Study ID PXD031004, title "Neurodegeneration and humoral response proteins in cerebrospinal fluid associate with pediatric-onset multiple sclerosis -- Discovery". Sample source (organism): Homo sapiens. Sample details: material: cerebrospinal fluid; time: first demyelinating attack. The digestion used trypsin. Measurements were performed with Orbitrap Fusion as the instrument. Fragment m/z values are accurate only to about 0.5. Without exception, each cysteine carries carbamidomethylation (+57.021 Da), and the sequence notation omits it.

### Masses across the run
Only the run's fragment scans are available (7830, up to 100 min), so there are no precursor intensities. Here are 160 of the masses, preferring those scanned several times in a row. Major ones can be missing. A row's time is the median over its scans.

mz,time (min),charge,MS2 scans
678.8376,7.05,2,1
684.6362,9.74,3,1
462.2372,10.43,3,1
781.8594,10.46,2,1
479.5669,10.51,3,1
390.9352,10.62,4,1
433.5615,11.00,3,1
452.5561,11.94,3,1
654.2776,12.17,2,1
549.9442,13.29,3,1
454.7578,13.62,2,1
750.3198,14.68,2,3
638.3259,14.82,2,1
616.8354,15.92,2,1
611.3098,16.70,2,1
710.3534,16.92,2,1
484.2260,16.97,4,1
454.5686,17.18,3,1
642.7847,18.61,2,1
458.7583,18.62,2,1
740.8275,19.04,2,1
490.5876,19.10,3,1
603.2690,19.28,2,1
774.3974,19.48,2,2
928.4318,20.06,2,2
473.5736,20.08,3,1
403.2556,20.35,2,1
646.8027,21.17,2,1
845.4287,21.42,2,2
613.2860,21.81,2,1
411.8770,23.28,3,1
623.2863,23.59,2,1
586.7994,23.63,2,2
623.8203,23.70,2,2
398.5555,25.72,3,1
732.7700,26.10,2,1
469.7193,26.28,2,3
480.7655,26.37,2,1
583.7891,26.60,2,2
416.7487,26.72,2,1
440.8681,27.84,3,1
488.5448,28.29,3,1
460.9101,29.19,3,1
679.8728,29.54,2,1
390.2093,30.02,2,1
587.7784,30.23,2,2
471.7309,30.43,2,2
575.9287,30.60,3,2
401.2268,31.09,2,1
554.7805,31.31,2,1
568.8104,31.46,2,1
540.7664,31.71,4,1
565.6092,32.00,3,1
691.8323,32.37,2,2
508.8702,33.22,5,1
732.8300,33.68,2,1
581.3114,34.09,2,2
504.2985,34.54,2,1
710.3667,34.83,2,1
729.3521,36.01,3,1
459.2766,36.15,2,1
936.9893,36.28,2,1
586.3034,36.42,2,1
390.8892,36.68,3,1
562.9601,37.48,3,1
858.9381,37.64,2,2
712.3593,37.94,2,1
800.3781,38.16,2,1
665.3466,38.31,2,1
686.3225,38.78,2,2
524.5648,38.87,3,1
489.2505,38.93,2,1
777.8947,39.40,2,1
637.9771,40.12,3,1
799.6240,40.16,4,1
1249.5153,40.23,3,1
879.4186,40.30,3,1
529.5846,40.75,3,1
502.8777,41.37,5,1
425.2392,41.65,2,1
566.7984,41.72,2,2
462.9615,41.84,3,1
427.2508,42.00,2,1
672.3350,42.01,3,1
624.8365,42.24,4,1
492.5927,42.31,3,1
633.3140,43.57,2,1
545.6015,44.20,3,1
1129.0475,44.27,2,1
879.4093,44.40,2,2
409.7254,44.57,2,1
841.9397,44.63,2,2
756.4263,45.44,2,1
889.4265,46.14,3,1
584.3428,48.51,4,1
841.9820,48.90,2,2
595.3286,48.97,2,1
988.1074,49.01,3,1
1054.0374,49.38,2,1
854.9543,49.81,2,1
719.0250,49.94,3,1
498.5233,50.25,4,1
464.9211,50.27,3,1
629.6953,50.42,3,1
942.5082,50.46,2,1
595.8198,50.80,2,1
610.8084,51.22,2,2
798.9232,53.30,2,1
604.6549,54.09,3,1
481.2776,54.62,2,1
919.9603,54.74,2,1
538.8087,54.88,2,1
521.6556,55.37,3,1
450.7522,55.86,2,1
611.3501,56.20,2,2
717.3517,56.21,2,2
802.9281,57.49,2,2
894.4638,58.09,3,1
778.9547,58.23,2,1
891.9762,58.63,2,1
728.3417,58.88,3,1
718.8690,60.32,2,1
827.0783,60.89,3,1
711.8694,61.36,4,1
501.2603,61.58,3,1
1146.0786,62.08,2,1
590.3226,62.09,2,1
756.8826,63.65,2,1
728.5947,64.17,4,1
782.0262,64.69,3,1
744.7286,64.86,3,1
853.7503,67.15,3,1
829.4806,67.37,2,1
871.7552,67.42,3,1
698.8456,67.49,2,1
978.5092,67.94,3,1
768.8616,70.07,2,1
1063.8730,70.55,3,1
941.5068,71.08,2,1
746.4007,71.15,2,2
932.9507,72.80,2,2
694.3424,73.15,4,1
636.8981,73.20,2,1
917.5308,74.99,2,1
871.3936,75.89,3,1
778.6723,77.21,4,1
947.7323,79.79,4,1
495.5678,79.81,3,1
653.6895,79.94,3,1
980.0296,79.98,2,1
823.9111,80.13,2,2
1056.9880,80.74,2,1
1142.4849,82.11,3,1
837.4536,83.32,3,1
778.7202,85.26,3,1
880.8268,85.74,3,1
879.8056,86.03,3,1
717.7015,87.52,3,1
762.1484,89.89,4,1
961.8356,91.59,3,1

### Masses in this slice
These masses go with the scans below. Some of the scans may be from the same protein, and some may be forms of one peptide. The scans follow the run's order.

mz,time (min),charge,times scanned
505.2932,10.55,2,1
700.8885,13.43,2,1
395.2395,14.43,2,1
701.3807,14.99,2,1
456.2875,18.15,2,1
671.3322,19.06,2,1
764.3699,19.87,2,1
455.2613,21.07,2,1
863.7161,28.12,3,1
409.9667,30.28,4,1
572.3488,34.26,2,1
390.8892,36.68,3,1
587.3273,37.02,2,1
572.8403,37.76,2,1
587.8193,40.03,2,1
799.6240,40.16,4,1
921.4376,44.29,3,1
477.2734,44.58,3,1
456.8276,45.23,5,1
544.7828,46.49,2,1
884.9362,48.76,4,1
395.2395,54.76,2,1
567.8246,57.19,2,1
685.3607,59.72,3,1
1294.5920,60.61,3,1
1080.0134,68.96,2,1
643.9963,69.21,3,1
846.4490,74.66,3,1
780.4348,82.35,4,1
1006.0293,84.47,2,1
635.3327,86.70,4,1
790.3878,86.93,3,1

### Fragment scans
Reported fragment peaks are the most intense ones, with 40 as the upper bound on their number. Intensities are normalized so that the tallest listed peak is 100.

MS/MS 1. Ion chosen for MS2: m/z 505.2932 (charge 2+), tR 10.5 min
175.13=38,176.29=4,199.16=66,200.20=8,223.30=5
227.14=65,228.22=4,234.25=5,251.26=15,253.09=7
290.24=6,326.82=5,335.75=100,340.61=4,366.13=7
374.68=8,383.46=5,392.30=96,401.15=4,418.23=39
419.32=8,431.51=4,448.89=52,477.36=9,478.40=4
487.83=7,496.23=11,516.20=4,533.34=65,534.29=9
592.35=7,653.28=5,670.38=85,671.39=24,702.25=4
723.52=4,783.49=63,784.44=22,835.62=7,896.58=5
Candidate peptides:
* LLLHDKDR: 99%
Protein: Seizure 6-like protein (SEZ6L, Q9BYH1)
Peak labels:
y1: 175.13
a2: 199.16
b2: 227.14
y2: 290.24
y5 2+: 335.75
y6 2+: 392.30
y3: 418.23
y3 M+1: 419.32
y7 2+: 448.89
b4: 477.36
precursor-H2O 2+: 496.23
y4-NH3: 516.20
y4: 533.34
y4 M+1: 534.29
b5: 592.35
y5-NH3: 653.28
y5: 670.38
y5 M+1: 671.39
y6: 783.49
y6 M+1: 784.44
b7: 835.62
y7: 896.58

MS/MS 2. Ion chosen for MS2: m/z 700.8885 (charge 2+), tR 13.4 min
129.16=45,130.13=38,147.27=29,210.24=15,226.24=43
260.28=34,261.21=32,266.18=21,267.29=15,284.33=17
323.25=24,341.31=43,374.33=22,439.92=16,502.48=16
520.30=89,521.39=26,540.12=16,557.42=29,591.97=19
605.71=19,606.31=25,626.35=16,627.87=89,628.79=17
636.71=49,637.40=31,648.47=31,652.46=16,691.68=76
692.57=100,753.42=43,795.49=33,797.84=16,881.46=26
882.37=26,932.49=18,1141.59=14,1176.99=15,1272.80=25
Candidate peptides:
* KPDQHFKPYLK: 99%
Protein: Autotaxin (ENPP2, Q13822)
Peak labels:
y1-H2O: 129.16
y1: 147.27
b2: 226.24
y2: 260.28
b3-H2O: 323.25
b3: 341.31
y4: 520.30
y4 M+1: 521.39
b5: 606.31
b10 2+ or y10-H2O 2+: 627.87
y10 2+: 636.71
y5: 648.47
precursor-H2O 2+: 691.68
b6: 753.42
y6: 795.49
b7: 881.46
y7: 932.49
b9: 1141.59
y10: 1272.80

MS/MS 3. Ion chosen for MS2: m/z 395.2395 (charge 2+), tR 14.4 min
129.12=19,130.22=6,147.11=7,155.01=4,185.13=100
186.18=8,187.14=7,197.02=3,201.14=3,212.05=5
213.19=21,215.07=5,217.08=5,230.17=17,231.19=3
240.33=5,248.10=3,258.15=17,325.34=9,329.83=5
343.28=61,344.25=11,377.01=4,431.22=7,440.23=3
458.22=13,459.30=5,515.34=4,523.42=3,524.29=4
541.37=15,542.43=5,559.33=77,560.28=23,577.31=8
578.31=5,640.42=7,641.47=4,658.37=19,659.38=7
Candidate peptides:
* ETLSKVL: 45%
* ETISKVI: 45%
The sequence fits with Ile and with Leu.
Protein: Brefeldin A-inhibited guanine nucleotide-exchange protein 3 (ARFGEF3, Q5TH69) (or a close relative)
Peak labels (top candidate):
y2-H2O or b2-H2O: 213.19
b4: 431.22
y5-H2O or b5-H2O: 541.37
y5 or b5: 559.33
b6-H2O: 640.42
b6: 658.37
b6 M+1: 659.38

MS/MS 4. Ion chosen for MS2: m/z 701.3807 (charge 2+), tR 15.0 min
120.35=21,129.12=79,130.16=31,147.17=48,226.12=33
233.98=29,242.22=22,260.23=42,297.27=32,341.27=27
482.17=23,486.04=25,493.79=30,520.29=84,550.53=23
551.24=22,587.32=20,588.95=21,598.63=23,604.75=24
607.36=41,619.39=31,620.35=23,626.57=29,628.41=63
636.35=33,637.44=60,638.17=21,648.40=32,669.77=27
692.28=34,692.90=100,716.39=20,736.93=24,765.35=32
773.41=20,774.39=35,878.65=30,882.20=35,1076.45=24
Against scan 2, this peptide measures about 0.98 Da heavier. Shared peaks include that scan's b2, b3, y1, y2, y4 and y5.
Candidate peptides:
* KPDQ[Deamidated]HFKPYLK: 95%
Protein: Autotaxin (ENPP2, Q13822)
Peak labels:
y1-H2O: 129.12
y1: 147.17
b2: 226.12
y2-H2O: 242.22
y2: 260.23
b3: 341.27
y4: 520.29
y9 2+: 588.95
b5: 607.36
b10 2+ or y10-H2O 2+: 628.41
y10 2+: 637.44
y5: 648.40
precursor-H2O 2+: 692.28

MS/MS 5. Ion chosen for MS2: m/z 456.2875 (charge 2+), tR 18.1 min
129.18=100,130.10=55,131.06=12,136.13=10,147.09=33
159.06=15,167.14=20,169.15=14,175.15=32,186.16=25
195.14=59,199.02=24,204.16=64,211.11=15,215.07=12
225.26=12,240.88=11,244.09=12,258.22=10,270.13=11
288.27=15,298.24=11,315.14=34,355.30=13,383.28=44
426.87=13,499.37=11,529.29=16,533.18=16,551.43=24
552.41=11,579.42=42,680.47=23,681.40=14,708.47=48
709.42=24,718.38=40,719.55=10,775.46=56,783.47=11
Candidate peptides:
* RLLPVQ[Deamidated]GK: 99%
Protein: Beta-galactoside alpha-2,6-sialyltransferase 2 (ST6GAL2, Q96JF0)
Peak labels:
a1 or y1-H2O: 129.18
y1: 147.09
y2-H2O: 186.16
y2: 204.16
b4 2+: 240.88
b2: 270.13
y3-H2O: 315.14
a3: 355.30
b3: 383.28
y5: 529.29
a5: 551.43
b5: 579.42
a6: 680.47
b6: 708.47
b6 M+1: 709.42

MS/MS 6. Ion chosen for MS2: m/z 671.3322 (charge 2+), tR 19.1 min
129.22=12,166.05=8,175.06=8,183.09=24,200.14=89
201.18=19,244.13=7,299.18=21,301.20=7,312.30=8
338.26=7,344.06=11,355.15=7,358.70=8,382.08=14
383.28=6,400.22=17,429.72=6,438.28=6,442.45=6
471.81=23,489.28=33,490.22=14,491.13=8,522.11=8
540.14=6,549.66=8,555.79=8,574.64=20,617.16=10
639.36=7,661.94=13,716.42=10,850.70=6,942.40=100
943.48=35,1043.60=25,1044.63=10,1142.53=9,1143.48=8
Candidate peptides:
* AQVTPEVQPGCR: 99%
Protein: Contactin-associated protein-like 4 (CNTNAP4, Q9C0A0)
Peak labels:
y1: 175.06
b2-NH3: 183.09
b2: 200.14
b3: 299.18
y6 2+: 358.70
b4-H2O: 382.08
b4: 400.22
y8 2+: 471.81
y4: 489.28
y4 M+1: 490.22
y9 2+: 522.11
y5: 617.16
y6: 716.42
y8: 942.40
y8 M+1: 943.48
y9: 1043.60
y9 M+1: 1044.63
y10: 1142.53

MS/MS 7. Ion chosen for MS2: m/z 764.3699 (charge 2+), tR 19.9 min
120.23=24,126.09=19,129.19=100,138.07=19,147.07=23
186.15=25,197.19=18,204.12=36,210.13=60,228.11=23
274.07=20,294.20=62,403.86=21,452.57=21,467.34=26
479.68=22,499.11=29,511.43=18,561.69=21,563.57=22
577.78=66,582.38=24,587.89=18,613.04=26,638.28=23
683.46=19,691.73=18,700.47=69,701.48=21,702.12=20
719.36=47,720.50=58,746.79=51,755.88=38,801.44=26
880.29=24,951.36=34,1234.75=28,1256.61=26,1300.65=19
Candidate peptides:
* KVQYESSEPADFK: 99%
Protein: Cadherin-2 (CDH2, P19022)
Peak labels:
F immonium: 120.23
y1-H2O: 129.19
y1: 147.07
b2-H2O: 210.13
b2: 228.11
y2: 294.20
y12 2+: 700.47
y8: 880.29
b8: 951.36
b11: 1234.75
y11: 1300.65

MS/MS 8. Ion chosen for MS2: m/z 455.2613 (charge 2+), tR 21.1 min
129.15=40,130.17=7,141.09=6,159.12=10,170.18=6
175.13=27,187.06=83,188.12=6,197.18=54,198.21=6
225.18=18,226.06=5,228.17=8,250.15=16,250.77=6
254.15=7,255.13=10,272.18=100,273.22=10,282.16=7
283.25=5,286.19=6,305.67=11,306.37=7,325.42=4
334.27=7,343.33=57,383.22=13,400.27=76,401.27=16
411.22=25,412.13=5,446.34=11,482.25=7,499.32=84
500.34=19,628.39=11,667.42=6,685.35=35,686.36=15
Candidate peptides:
* [Gln->pyro-Glu]-QIGEVKPR: 99%
Protein: Fractalkine (CX3CL1, P78423)
Peak labels:
y1: 175.13
a2: 197.18
b2: 225.18
y4 2+: 250.15
y2-NH3: 255.13
y2: 272.18
b3: 282.16
y5-H2O 2+: 305.67
y6 2+: 343.33
y3-NH3 or a4: 383.22
y3: 400.27
y3 M+1: 401.27
b4: 411.22
b4 M+1: 412.13
precursor-H2O 2+: 446.34
y4: 499.32
y4 M+1: 500.34
y5: 628.39
y6-H2O: 667.42
y6: 685.35
y6 M+1: 686.36

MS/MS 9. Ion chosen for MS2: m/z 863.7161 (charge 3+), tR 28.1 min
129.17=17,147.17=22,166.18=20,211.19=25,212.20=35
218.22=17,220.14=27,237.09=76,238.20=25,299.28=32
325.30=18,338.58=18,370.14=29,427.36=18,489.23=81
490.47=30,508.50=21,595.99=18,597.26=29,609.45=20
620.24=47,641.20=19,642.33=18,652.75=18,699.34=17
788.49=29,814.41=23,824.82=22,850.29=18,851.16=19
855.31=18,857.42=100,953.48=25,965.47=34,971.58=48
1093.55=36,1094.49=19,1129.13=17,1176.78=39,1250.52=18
Candidate peptides:
* NPGTSTTPSQPNSAGVQDTEMGPCR: 90%
Protein: Insulin-like growth factor-binding protein 6 (IGFBP6, P24592)
Peak labels:
b2: 212.20
b4: 370.14
y4: 489.23
y5: 620.24
b15 2+: 699.34
y7: 850.29
b10-H2O: 953.48
y8: 965.47
b10: 971.58
y9: 1093.55
y9 M+1: 1094.49

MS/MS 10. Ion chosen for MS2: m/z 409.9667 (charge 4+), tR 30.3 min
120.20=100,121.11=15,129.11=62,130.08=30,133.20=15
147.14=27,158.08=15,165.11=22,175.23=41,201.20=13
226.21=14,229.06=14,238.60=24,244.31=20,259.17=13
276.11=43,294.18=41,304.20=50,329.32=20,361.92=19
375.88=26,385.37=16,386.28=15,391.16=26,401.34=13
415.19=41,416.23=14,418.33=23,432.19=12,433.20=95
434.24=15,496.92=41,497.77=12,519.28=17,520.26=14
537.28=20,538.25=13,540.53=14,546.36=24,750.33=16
Candidate peptides:
* FQVHTHLQ[Deamidated]VIEER: 98%
Protein: Amyloid beta precursor like protein 1 (APLP1, P51693)
Peak labels:
F immonium: 120.20
y1-NH3: 158.08
y1: 175.23
b2: 276.11
y2: 304.20
b6 2+: 375.88
y3-H2O: 415.19
b7 2+: 432.19
y3: 433.20
y3 M+1: 434.24
b8 2+: 496.92
b9-H2O 2+: 537.28
y4 or b9 2+: 546.36
b6: 750.33

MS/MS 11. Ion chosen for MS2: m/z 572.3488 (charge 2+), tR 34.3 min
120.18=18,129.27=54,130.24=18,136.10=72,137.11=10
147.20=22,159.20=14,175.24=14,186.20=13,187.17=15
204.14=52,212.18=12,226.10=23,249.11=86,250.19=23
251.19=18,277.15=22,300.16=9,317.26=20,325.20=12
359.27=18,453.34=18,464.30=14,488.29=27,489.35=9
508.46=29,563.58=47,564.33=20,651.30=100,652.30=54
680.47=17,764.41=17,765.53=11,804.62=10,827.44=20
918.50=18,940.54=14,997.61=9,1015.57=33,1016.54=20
Candidate peptides:
* KPNLQVFLGK: 99%
Protein: Kallikrein-6 (KLK6, Q92876)
Peak labels:
F immonium: 120.18
y1-H2O: 129.27
y1: 147.20
y2-H2O: 186.20
y2-NH3: 187.17
y2: 204.14
b2: 226.10
y3-NH3: 300.16
y3: 317.26
b4: 453.34
y4: 464.30
y9 2+: 508.46
precursor-H2O 2+: 563.58
b5-NH3: 564.33
b6: 680.47
y7: 804.62
b7: 827.44
y8: 918.50
b8: 940.54
b9: 997.61
y9: 1015.57
y9 M+1: 1016.54

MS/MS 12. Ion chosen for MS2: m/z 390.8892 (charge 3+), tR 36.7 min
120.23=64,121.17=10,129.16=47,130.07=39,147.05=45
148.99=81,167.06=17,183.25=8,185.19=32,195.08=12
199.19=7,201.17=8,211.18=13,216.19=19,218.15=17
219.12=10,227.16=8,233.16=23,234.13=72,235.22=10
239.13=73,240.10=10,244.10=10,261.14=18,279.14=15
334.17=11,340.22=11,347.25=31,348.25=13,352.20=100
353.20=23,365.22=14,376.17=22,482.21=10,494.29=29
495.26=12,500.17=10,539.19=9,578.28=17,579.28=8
Candidate peptides:
* THLPEVFLSK: 90%
* AGKYTVSVFAK: 5%
Different peptides fit this precursor.
Protein: Vitamin D-binding protein (GC, P02774)
Peak labels (top candidate):
y1-H2O: 129.16
y1: 147.05
a2: 211.18
y2: 234.13
b2: 239.13
b3-H2O: 334.17
y3: 347.25
b3: 352.20
b3 M+1: 353.20
y4: 494.29
y4 M+1: 495.26
b5: 578.28
b5 M+1: 579.28

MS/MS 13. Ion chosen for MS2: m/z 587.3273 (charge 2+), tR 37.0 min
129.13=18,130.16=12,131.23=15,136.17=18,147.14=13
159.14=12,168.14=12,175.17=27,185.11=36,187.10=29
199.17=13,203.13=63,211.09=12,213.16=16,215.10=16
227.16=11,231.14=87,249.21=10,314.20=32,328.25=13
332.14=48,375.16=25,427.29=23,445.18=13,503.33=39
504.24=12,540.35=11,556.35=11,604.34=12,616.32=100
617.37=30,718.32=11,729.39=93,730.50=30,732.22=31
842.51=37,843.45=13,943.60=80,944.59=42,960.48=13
Candidate peptides:
* TETLLLQAER: 99%
Protein: NELL2-interacting cell ontogeny regulator 1 (NICOL1, Q5BLP8)
Peak labels:
y1: 175.17
a2: 203.13
b2-H2O: 213.16
b2: 231.14
b3-H2O: 314.20
b3: 332.14
y3: 375.16
b4-H2O: 427.29
b4: 445.18
y4: 503.33
y4 M+1: 504.24
b5-H2O: 540.35
y5: 616.32
y5 M+1: 617.37
y6: 729.39
y6 M+1: 730.50
y7: 842.51
y7 M+1: 843.45
y8: 943.60
y8 M+1: 944.59

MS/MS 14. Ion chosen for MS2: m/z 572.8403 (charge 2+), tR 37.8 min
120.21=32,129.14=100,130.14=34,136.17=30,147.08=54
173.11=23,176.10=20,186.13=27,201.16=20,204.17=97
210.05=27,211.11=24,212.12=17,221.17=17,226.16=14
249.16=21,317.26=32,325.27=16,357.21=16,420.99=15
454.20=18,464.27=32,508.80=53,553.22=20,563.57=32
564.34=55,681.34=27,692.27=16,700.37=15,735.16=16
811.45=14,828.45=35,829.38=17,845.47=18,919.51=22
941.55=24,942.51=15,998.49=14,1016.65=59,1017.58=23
Relative to scan 11, the neutral mass is about 0.98 Da heavier. Recurring here: that scan's b2, y1, y2, y3, y4 and y9 2+.
Candidate peptides:
* KPNLQ[Deamidated]VFLGK: 70%
* KPN[Deamidated]LQVFLGK: 20%
The fragments leave the site open.
Protein: Kallikrein-6 (KLK6, Q92876)
Peak labels (top candidate):
F immonium: 120.21
y1-H2O: 129.14
y1: 147.08
y2-H2O: 186.13
y2: 204.17
b2: 226.16
y3: 317.26
y4: 464.27
y9 2+: 508.80
b6: 681.34
y6: 692.27
b7-NH3: 811.45
b7: 828.45
b7 M+1: 829.38
y8: 919.51
b8: 941.55
b8 M+1: 942.51
b9: 998.49
y9: 1016.65
y9 M+1: 1017.58

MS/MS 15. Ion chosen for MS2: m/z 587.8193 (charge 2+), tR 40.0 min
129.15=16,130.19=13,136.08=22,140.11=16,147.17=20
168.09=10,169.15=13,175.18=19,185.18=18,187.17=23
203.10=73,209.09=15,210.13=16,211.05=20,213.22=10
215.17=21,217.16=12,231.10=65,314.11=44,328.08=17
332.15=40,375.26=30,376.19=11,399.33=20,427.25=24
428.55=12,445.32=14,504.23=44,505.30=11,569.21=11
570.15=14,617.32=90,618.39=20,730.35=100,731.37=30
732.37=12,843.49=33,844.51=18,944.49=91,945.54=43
Compared with scan 13, this peptide measures about 0.98 Da heavier. Recurring here: scan 13's b2, b3, b4, y1 and y3.
Candidate peptides:
* TETLLLQ[Deamidated]AER: 95%
Protein: NELL2-interacting cell ontogeny regulator 1 (NICOL1, Q5BLP8)
Peak labels:
y1: 175.18
a2: 203.10
b2-H2O: 213.22
b2: 231.10
b3-H2O: 314.11
b3: 332.15
y3: 375.26
b4-H2O: 427.25
b4: 445.32
y4: 504.23
y4 M+1: 505.30
y5: 617.32
y5 M+1: 618.39
y6: 730.35
y6 M+1: 731.37
y7: 843.49
y7 M+1: 844.51
y8: 944.49
y8 M+1: 945.54

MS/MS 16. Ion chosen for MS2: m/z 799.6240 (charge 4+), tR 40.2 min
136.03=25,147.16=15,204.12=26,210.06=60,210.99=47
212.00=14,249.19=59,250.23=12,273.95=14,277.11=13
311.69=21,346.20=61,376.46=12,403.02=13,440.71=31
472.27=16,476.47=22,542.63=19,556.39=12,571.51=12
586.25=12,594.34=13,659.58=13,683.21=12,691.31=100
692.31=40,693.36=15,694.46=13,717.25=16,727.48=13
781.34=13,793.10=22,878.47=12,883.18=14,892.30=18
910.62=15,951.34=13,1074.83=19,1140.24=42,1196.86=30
Candidate peptides:
* STFSEEANTSSYYPAPAPVMDKYILDNGK: 60%
* anything else: 40%
Protein: BEN domain-containing protein 5 (BEND5, Q7L4P6), if the peptide is right
Peak labels:
Y immonium: 136.03
y1: 147.16
y2: 204.12
y5 2+: 273.95
y6: 659.58
y14 2+: 781.34
b18 2+: 951.34
y10: 1196.86

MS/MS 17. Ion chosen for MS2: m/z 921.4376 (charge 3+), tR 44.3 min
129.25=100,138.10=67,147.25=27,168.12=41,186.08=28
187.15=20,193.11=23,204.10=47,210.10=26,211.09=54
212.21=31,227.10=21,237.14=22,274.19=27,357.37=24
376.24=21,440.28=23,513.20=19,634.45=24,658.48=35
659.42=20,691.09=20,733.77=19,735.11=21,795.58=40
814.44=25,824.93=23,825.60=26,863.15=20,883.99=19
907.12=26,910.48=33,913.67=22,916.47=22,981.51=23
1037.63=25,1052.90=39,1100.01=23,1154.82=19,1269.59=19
Candidate peptides:
* KVQYESSEPADFKVDEDGMVYAVR: 90%
Protein: Cadherin-2 (CDH2, P19022)
Peak labels:
y2 2+: 138.10
b2-H2O: 210.10
b2-NH3: 211.09
y2: 274.19
b12 2+ or y12 2+: 691.09
y7: 795.58
y8: 910.48

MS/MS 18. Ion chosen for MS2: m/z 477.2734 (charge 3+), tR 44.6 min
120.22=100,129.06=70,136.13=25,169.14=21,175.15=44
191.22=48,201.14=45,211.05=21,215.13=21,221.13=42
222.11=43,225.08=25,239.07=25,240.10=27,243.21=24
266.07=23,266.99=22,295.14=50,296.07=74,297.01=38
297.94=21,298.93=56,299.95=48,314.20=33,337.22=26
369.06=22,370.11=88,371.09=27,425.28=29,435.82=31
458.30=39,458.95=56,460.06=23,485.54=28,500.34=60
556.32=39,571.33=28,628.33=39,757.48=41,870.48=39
Candidate peptides:
* FAELVLEKPLDR: 99%
Protein: Protocadherin-10 (PCDH10, Q9P2E7)
Peak labels:
F immonium: 120.22
y1: 175.15
a2: 191.22
b2-H2O: 201.14
b6 2+: 337.22
y7 2+: 435.82
y8 2+: 485.54
y4: 500.34
b10 2+: 571.33
y5 or b11 2+: 628.33
y6: 757.48
y7: 870.48

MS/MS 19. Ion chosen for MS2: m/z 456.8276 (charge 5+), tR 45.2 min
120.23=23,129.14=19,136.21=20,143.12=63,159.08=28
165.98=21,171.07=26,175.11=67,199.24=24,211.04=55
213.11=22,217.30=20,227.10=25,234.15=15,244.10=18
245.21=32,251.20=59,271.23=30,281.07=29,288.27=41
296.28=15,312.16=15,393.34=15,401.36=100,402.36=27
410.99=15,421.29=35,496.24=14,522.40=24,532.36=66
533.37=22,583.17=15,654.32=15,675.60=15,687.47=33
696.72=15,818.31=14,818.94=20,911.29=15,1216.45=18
Candidate peptides:
* AVIHPDYDAASHDQDIMLLR: 90%
Protein: Kallikrein-6 (KLK6, Q92876)
Peak labels:
Y immonium: 136.21
a2: 143.12
b2: 171.07
y1: 175.11
b4 2+: 211.04
y2-NH3: 271.23
y2: 288.27
a4: 393.34
y3: 401.36
y3 M+1: 402.36
b4: 421.29
y4: 532.36
y4 M+1: 533.37
b13 2+ or b19-H2O 3+: 696.72
b15 2+: 818.31

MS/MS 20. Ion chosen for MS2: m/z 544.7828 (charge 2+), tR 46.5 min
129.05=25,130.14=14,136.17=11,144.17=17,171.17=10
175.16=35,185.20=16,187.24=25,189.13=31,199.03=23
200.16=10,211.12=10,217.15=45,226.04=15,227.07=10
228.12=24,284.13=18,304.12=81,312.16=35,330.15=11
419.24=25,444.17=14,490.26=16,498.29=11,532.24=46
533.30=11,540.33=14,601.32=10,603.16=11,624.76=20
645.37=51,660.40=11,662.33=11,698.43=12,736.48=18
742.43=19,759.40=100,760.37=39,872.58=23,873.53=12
Candidate peptides:
* DTINLLDQ[Deamidated]R: 99%
Protein: Golgi membrane protein 1 (GOLM1, Q8NBJ4)
Peak labels:
y1: 175.16
a2: 189.13
b2-H2O: 199.03
b2: 217.15
y2: 304.12
b3-H2O: 312.16
b3: 330.15
y3: 419.24
b4: 444.17
y4: 532.24
y4 M+1: 533.30
b5-NH3: 540.33
y5: 645.37
y6-NH3: 742.43
y6: 759.40
y6 M+1: 760.37
y7: 872.58
y7 M+1: 873.53

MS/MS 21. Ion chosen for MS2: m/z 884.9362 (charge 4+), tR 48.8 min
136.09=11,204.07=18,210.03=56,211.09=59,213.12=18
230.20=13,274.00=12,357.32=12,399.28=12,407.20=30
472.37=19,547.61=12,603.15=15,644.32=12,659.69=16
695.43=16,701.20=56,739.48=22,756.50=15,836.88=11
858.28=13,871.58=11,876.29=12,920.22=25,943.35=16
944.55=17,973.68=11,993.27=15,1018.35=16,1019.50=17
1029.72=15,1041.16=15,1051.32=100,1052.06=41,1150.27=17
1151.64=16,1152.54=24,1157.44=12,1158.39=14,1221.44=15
Candidate peptides:
* LDSTSGGYWEQVIPAGGRPPAATGHSMVFHAPSR: 90%
Protein: Multiple epidermal growth factor-like domains protein 8 (MEGF8, Q7Z7M0)
Peak labels:
Y immonium: 136.09
b2-H2O: 211.09
b4-H2O: 399.28
y7 2+: 407.20
y21 3+: 701.20
y8: 944.55
y30 3+: 1041.16
y21 2+: 1051.32
y10-NH3: 1151.64
y23 2+: 1157.44
y24 2+: 1221.44

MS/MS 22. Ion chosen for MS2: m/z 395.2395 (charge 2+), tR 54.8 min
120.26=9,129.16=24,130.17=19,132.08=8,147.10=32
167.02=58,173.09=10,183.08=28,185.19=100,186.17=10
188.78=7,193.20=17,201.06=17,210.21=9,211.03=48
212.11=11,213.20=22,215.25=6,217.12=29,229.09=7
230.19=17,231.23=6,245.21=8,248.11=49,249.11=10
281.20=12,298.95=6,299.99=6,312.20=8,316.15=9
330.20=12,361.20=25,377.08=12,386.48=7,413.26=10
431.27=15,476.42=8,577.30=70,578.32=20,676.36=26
Candidate peptides:
* LVTDLTK: 95%
Protein: Albumin (ALB, P02768)
Peak labels:
y1-H2O: 129.16
y1: 147.10
a2: 185.19
b2: 213.20
y2: 248.11
y3: 361.20
y5: 577.30
y5 M+1: 578.32
y6: 676.36

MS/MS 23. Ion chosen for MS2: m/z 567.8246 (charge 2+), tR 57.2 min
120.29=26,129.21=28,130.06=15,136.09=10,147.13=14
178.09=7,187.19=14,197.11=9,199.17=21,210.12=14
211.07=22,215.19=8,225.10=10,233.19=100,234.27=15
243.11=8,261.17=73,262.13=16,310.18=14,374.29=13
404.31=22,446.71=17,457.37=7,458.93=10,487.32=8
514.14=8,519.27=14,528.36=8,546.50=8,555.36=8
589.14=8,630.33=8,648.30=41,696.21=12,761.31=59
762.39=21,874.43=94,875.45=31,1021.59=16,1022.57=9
Candidate peptides:
* IFLLEDGSLK: 99%
Protein: Contactin-6 (CNTN6, Q9UQ52)
Peak labels:
y1: 147.13
a2: 233.19
b2-H2O: 243.11
b2: 261.17
b3: 374.29
y4: 404.31
b4: 487.32
y5: 519.27
y6-H2O: 630.33
y6: 648.30
y7: 761.31
y7 M+1: 762.39
y8: 874.43
y9: 1021.59
y9 M+1: 1022.57

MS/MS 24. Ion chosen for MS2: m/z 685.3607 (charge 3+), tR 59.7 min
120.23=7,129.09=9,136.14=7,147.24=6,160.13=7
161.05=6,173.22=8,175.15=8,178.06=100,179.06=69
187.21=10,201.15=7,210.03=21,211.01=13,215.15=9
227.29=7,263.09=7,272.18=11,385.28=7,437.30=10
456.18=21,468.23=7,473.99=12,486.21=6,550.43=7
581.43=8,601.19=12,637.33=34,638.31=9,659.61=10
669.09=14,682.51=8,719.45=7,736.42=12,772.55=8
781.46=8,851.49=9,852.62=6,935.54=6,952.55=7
Candidate peptides:
* STTITLTPSAETDVSLVYR: 99%
Protein: Multiple epidermal growth factor-like domains protein 8 (MEGF8, Q7Z7M0)
Peak labels:
Y immonium: 136.14
y1: 175.15
b3-H2O: 272.18
b4-H2O: 385.28
y3: 437.30
b5-H2O: 486.21
y4: 550.43
y5: 637.33
y5 M+1: 638.31
y12 2+: 669.09
y6: 736.42
y7: 851.49
y7 M+1: 852.62
y8-NH3: 935.54
y8: 952.55

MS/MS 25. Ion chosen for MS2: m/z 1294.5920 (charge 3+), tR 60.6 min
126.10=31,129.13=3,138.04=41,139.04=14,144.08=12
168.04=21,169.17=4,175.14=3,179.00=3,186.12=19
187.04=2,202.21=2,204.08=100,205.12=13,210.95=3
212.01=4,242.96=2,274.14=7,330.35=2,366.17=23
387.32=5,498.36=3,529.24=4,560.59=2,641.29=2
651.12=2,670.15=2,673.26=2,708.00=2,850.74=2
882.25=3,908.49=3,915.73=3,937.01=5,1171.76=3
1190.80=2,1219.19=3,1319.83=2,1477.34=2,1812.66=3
Candidate peptides:
* IECVSAETTEDCIAKIMNGEADAM[Oxidation]SLDGGFVYIAGK: 40%
* IECVSAETTEDCIAKIM[Oxidation]NGEADAMSLDGGFVYIAGK: 20%
* anything else: 40%
The fragments leave the site open.
Protein: Serotransferrin (TF, P02787), if the peptide is right
Peak labels (top candidate):
y1-H2O: 129.13
y3 2+: 138.04
y2-H2O: 186.12
b3 2+: 202.21
y2: 204.08
b2: 242.96
b27-H2O 2+: 1477.34

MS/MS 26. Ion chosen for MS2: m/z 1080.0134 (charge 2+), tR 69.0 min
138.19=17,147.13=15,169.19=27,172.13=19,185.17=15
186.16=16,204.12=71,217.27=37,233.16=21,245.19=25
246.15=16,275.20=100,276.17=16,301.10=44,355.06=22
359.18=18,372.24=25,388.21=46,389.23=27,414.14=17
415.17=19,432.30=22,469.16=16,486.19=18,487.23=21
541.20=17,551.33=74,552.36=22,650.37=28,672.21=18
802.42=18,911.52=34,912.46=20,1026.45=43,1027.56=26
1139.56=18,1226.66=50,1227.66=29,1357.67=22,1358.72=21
Candidate peptides:
* IMNGEADAMSLDGGFVYIAGK: 98%
Protein: Serotransferrin (TF, P02787)
Peak labels:
y1: 147.13
y2-H2O: 186.16
y2: 204.12
a2: 217.27
b2: 245.19
y3: 275.20
b3: 359.18
y4: 388.21
y5: 551.33
y5 M+1: 552.36
y6: 650.37
b8: 802.42
y9: 911.52
y9 M+1: 912.46
y10: 1026.45
y10 M+1: 1027.56
y11: 1139.56
y12: 1226.66
y12 M+1: 1227.66
y13: 1357.67
y13 M+1: 1358.72

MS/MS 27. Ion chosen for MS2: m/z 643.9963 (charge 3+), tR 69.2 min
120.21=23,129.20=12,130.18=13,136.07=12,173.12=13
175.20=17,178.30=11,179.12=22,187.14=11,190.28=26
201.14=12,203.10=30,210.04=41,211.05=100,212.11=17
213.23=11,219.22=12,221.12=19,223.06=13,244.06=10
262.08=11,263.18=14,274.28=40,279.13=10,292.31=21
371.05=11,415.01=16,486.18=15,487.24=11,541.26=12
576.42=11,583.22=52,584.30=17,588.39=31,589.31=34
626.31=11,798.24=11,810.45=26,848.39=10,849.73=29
Candidate peptides:
* EMQVASDLFVGGIPPDVR: 90%
Protein: Neurexin-2 (NRXN2, Q9P2S2)
Peak labels:
F immonium: 120.21
y1: 175.20
y2: 274.28
y5 2+: 292.31
y4: 486.18
b5-H2O: 541.26
y5: 583.22
y5 M+1: 584.30
b11 2+: 589.31
y8: 810.45

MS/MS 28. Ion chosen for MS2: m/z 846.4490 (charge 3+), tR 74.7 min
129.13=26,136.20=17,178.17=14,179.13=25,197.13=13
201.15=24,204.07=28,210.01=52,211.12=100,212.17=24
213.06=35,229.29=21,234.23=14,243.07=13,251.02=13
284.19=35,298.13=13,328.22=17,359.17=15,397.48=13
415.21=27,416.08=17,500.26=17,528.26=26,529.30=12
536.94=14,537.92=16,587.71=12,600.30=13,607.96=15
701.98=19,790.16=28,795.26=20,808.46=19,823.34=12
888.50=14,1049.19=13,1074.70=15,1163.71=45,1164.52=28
Candidate peptides: no reliable match

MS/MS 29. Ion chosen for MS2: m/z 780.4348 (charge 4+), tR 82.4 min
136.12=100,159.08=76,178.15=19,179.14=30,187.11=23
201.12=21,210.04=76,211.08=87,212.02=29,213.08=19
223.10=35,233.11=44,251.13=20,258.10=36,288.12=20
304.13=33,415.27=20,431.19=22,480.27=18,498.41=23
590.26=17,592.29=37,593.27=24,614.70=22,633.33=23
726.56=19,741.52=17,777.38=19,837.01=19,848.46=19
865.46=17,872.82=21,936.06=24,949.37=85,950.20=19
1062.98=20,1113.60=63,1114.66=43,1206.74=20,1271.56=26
Candidate peptides:
* YSAWAESVTNLPQVIKQKLTPLYELVK: 60%
* anything else: 40%
Protein: Complement component C7 (C7, P10643), if the peptide is right
Peak labels:
Y immonium: 136.12
W immonium: 159.08
a2: 223.10
b2-H2O: 233.11
b2: 251.13
b3-H2O: 304.13
y7 2+: 431.19
a4: 480.27
b9 2+: 498.41
y5-H2O or y16 3+: 633.33
b7-H2O: 777.38
y14 2+: 837.01
y16 2+: 949.37
y18 2+: 1062.98
y19 2+: 1113.60

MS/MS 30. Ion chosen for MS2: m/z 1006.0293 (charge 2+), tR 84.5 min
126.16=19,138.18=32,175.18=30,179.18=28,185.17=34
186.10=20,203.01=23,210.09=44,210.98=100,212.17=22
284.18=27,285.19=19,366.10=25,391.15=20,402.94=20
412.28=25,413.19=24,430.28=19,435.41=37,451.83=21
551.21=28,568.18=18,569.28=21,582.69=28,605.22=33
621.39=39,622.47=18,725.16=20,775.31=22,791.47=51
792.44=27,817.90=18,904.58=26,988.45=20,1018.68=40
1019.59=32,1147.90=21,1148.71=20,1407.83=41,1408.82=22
Candidate peptides:
* TTASSGVFLENLGIADFIR: 99%
Protein: Contactin-associated protein-like 4 (CNTNAP4, Q9C0A0)
Peak labels:
y1 or a2: 175.18
b2-H2O: 185.17
b2: 203.01
b5-H2O: 430.28
y3: 435.41
y5: 621.39
y5 M+1: 622.47
y7: 791.47
y7 M+1: 792.44
y8: 904.58
y9: 1018.68
y9 M+1: 1019.59
y12: 1407.83
y12 M+1: 1408.82

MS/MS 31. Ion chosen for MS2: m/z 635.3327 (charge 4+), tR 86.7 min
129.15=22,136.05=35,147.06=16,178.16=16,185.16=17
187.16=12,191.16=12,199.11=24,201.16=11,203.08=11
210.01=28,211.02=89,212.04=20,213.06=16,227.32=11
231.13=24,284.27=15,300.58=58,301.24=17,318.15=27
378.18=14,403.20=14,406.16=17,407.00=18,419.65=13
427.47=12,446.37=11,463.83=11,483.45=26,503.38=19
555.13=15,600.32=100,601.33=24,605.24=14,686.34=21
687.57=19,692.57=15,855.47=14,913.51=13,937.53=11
Candidate peptides:
* TEFLSNYLTNVDDITLVPGTLGR: 90%
Protein: Autotaxin (ENPP2, Q13822)
Peak labels:
Y immonium: 136.05
a2: 203.08
b2: 231.13
y6 2+: 300.58
b3: 378.18
y8 2+: 407.00
y4: 446.37
y5: 503.38
y6: 600.32
y6 M+1: 601.33
b6: 692.57
b7: 855.47
y9: 913.51

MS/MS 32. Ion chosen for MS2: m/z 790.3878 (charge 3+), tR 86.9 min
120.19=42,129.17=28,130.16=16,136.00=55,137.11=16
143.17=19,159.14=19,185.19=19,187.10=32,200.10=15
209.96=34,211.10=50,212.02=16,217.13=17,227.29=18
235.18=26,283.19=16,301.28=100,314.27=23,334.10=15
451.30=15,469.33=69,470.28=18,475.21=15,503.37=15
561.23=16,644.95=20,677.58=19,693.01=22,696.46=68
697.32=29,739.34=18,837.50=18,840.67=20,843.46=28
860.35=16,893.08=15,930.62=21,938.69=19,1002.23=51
Candidate peptides:
* GEFNLMNLDYEISFGGIPAPGK: 90%
Protein: Contactin-associated protein-like 4 (CNTNAP4, Q9C0A0)
Peak labels:
F immonium: 120.19
y1-H2O: 129.17
Y immonium: 136.00
a2: 159.14
b2: 187.10
y5 2+: 235.18
y3-H2O: 283.19
y3: 301.28
b3: 334.10
y5-H2O: 451.30
y5: 469.33
y5 M+1: 470.28
b5: 561.23
y8: 696.46
y8 M+1: 697.32
b14 2+: 837.50
y9: 843.46
y10: 930.62

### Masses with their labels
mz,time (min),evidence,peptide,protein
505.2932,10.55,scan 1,LLLHDKDR,SEZ6L
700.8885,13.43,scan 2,KPDQHFKPYLK,ENPP2
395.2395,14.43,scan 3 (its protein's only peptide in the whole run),ETLSKVL (I or L uncertain),ARFGEF3 (or a close relative) (rests on one peptide)
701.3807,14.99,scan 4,KPDQ[Deamidated]HFKPYLK,ENPP2
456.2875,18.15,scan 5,RLLPVQ[Deamidated]GK,ST6GAL2
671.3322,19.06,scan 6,AQVTPEVQPGCR,CNTNAP4
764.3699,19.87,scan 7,KVQYESSEPADFK,CDH2
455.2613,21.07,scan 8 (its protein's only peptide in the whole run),[Gln->pyro-Glu]-QIGEVKPR,CX3CL1 (rests on one peptide)
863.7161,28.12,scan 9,NPGTSTTPSQPNSAGVQDTEMGPCR,IGFBP6
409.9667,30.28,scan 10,FQVHTHLQ[Deamidated]VIEER,APLP1
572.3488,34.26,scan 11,KPNLQVFLGK,KLK6
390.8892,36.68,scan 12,THLPEVFLSK,GC
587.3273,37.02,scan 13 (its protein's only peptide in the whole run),TETLLLQAER,NICOL1 (rests on one peptide)
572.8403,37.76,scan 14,KPNLQ[Deamidated]VFLGK (site uncertain),KLK6
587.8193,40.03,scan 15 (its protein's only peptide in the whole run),TETLLLQ[Deamidated]AER,NICOL1 (rests on one peptide)
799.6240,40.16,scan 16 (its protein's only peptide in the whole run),STFSEEANTSSYYPAPAPVMDKYILDNGK (uncertain),"BEND5, if the peptide is right (rests on one peptide)"
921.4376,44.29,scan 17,KVQYESSEPADFKVDEDGMVYAVR,CDH2
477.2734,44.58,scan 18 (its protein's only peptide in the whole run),FAELVLEKPLDR,PCDH10 (rests on one peptide)
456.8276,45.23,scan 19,AVIHPDYDAASHDQDIMLLR,KLK6
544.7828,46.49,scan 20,DTINLLDQ[Deamidated]R,GOLM1
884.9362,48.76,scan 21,LDSTSGGYWEQVIPAGGRPPAATGHSMVFHAPSR,MEGF8
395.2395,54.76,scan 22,LVTDLTK,ALB
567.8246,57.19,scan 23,IFLLEDGSLK,CNTN6
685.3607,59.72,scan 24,STTITLTPSAETDVSLVYR,MEGF8
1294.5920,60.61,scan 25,IECVSAETTEDCIAKIMNGEADAM[Oxidation]SLDGGFVYIAGK (only a guess),"TF, if the peptide is right"
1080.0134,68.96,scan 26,IMNGEADAMSLDGGFVYIAGK,TF
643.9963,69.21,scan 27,EMQVASDLFVGGIPPDVR,NRXN2
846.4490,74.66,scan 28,no label,-
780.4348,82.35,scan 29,YSAWAESVTNLPQVIKQKLTPLYELVK (uncertain),"C7, if the peptide is right"
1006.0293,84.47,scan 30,TTASSGVFLENLGIADFIR,CNTNAP4
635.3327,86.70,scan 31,TEFLSNYLTNVDDITLVPGTLGR,ENPP2
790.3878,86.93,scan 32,GEFNLMNLDYEISFGGIPAPGK,CNTNAP4

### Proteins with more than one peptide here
- Scans 2, 4 and 31: 2 peptides of Autotaxin (ENPP2, Q13822). These scans cover residues 370-392 and 416-426 of its 863 residues.
- Scans 6, 30 and 32: 3 peptides of Contactin-associated protein-like 4 (CNTNAP4, Q9C0A0). These scans cover residues 299-320, 823-841 and 948-959 of its 1308 residues.
- Scans 7 and 17: 2 peptides of Cadherin-2 (CDH2, P19022). These scans cover residues 68-91 of its 906 residues.
- Scans 11, 14 and 19: 2 peptides of Kallikrein-6 (KLK6, Q92876). These scans cover residues 65-74 and 92-111 of its 244 residues.
- Scans 21 and 24: 2 peptides of Multiple epidermal growth factor-like domains protein 8 (MEGF8, Q7Z7M0). These scans cover residues 368-401 and 705-723 of its 2845 residues.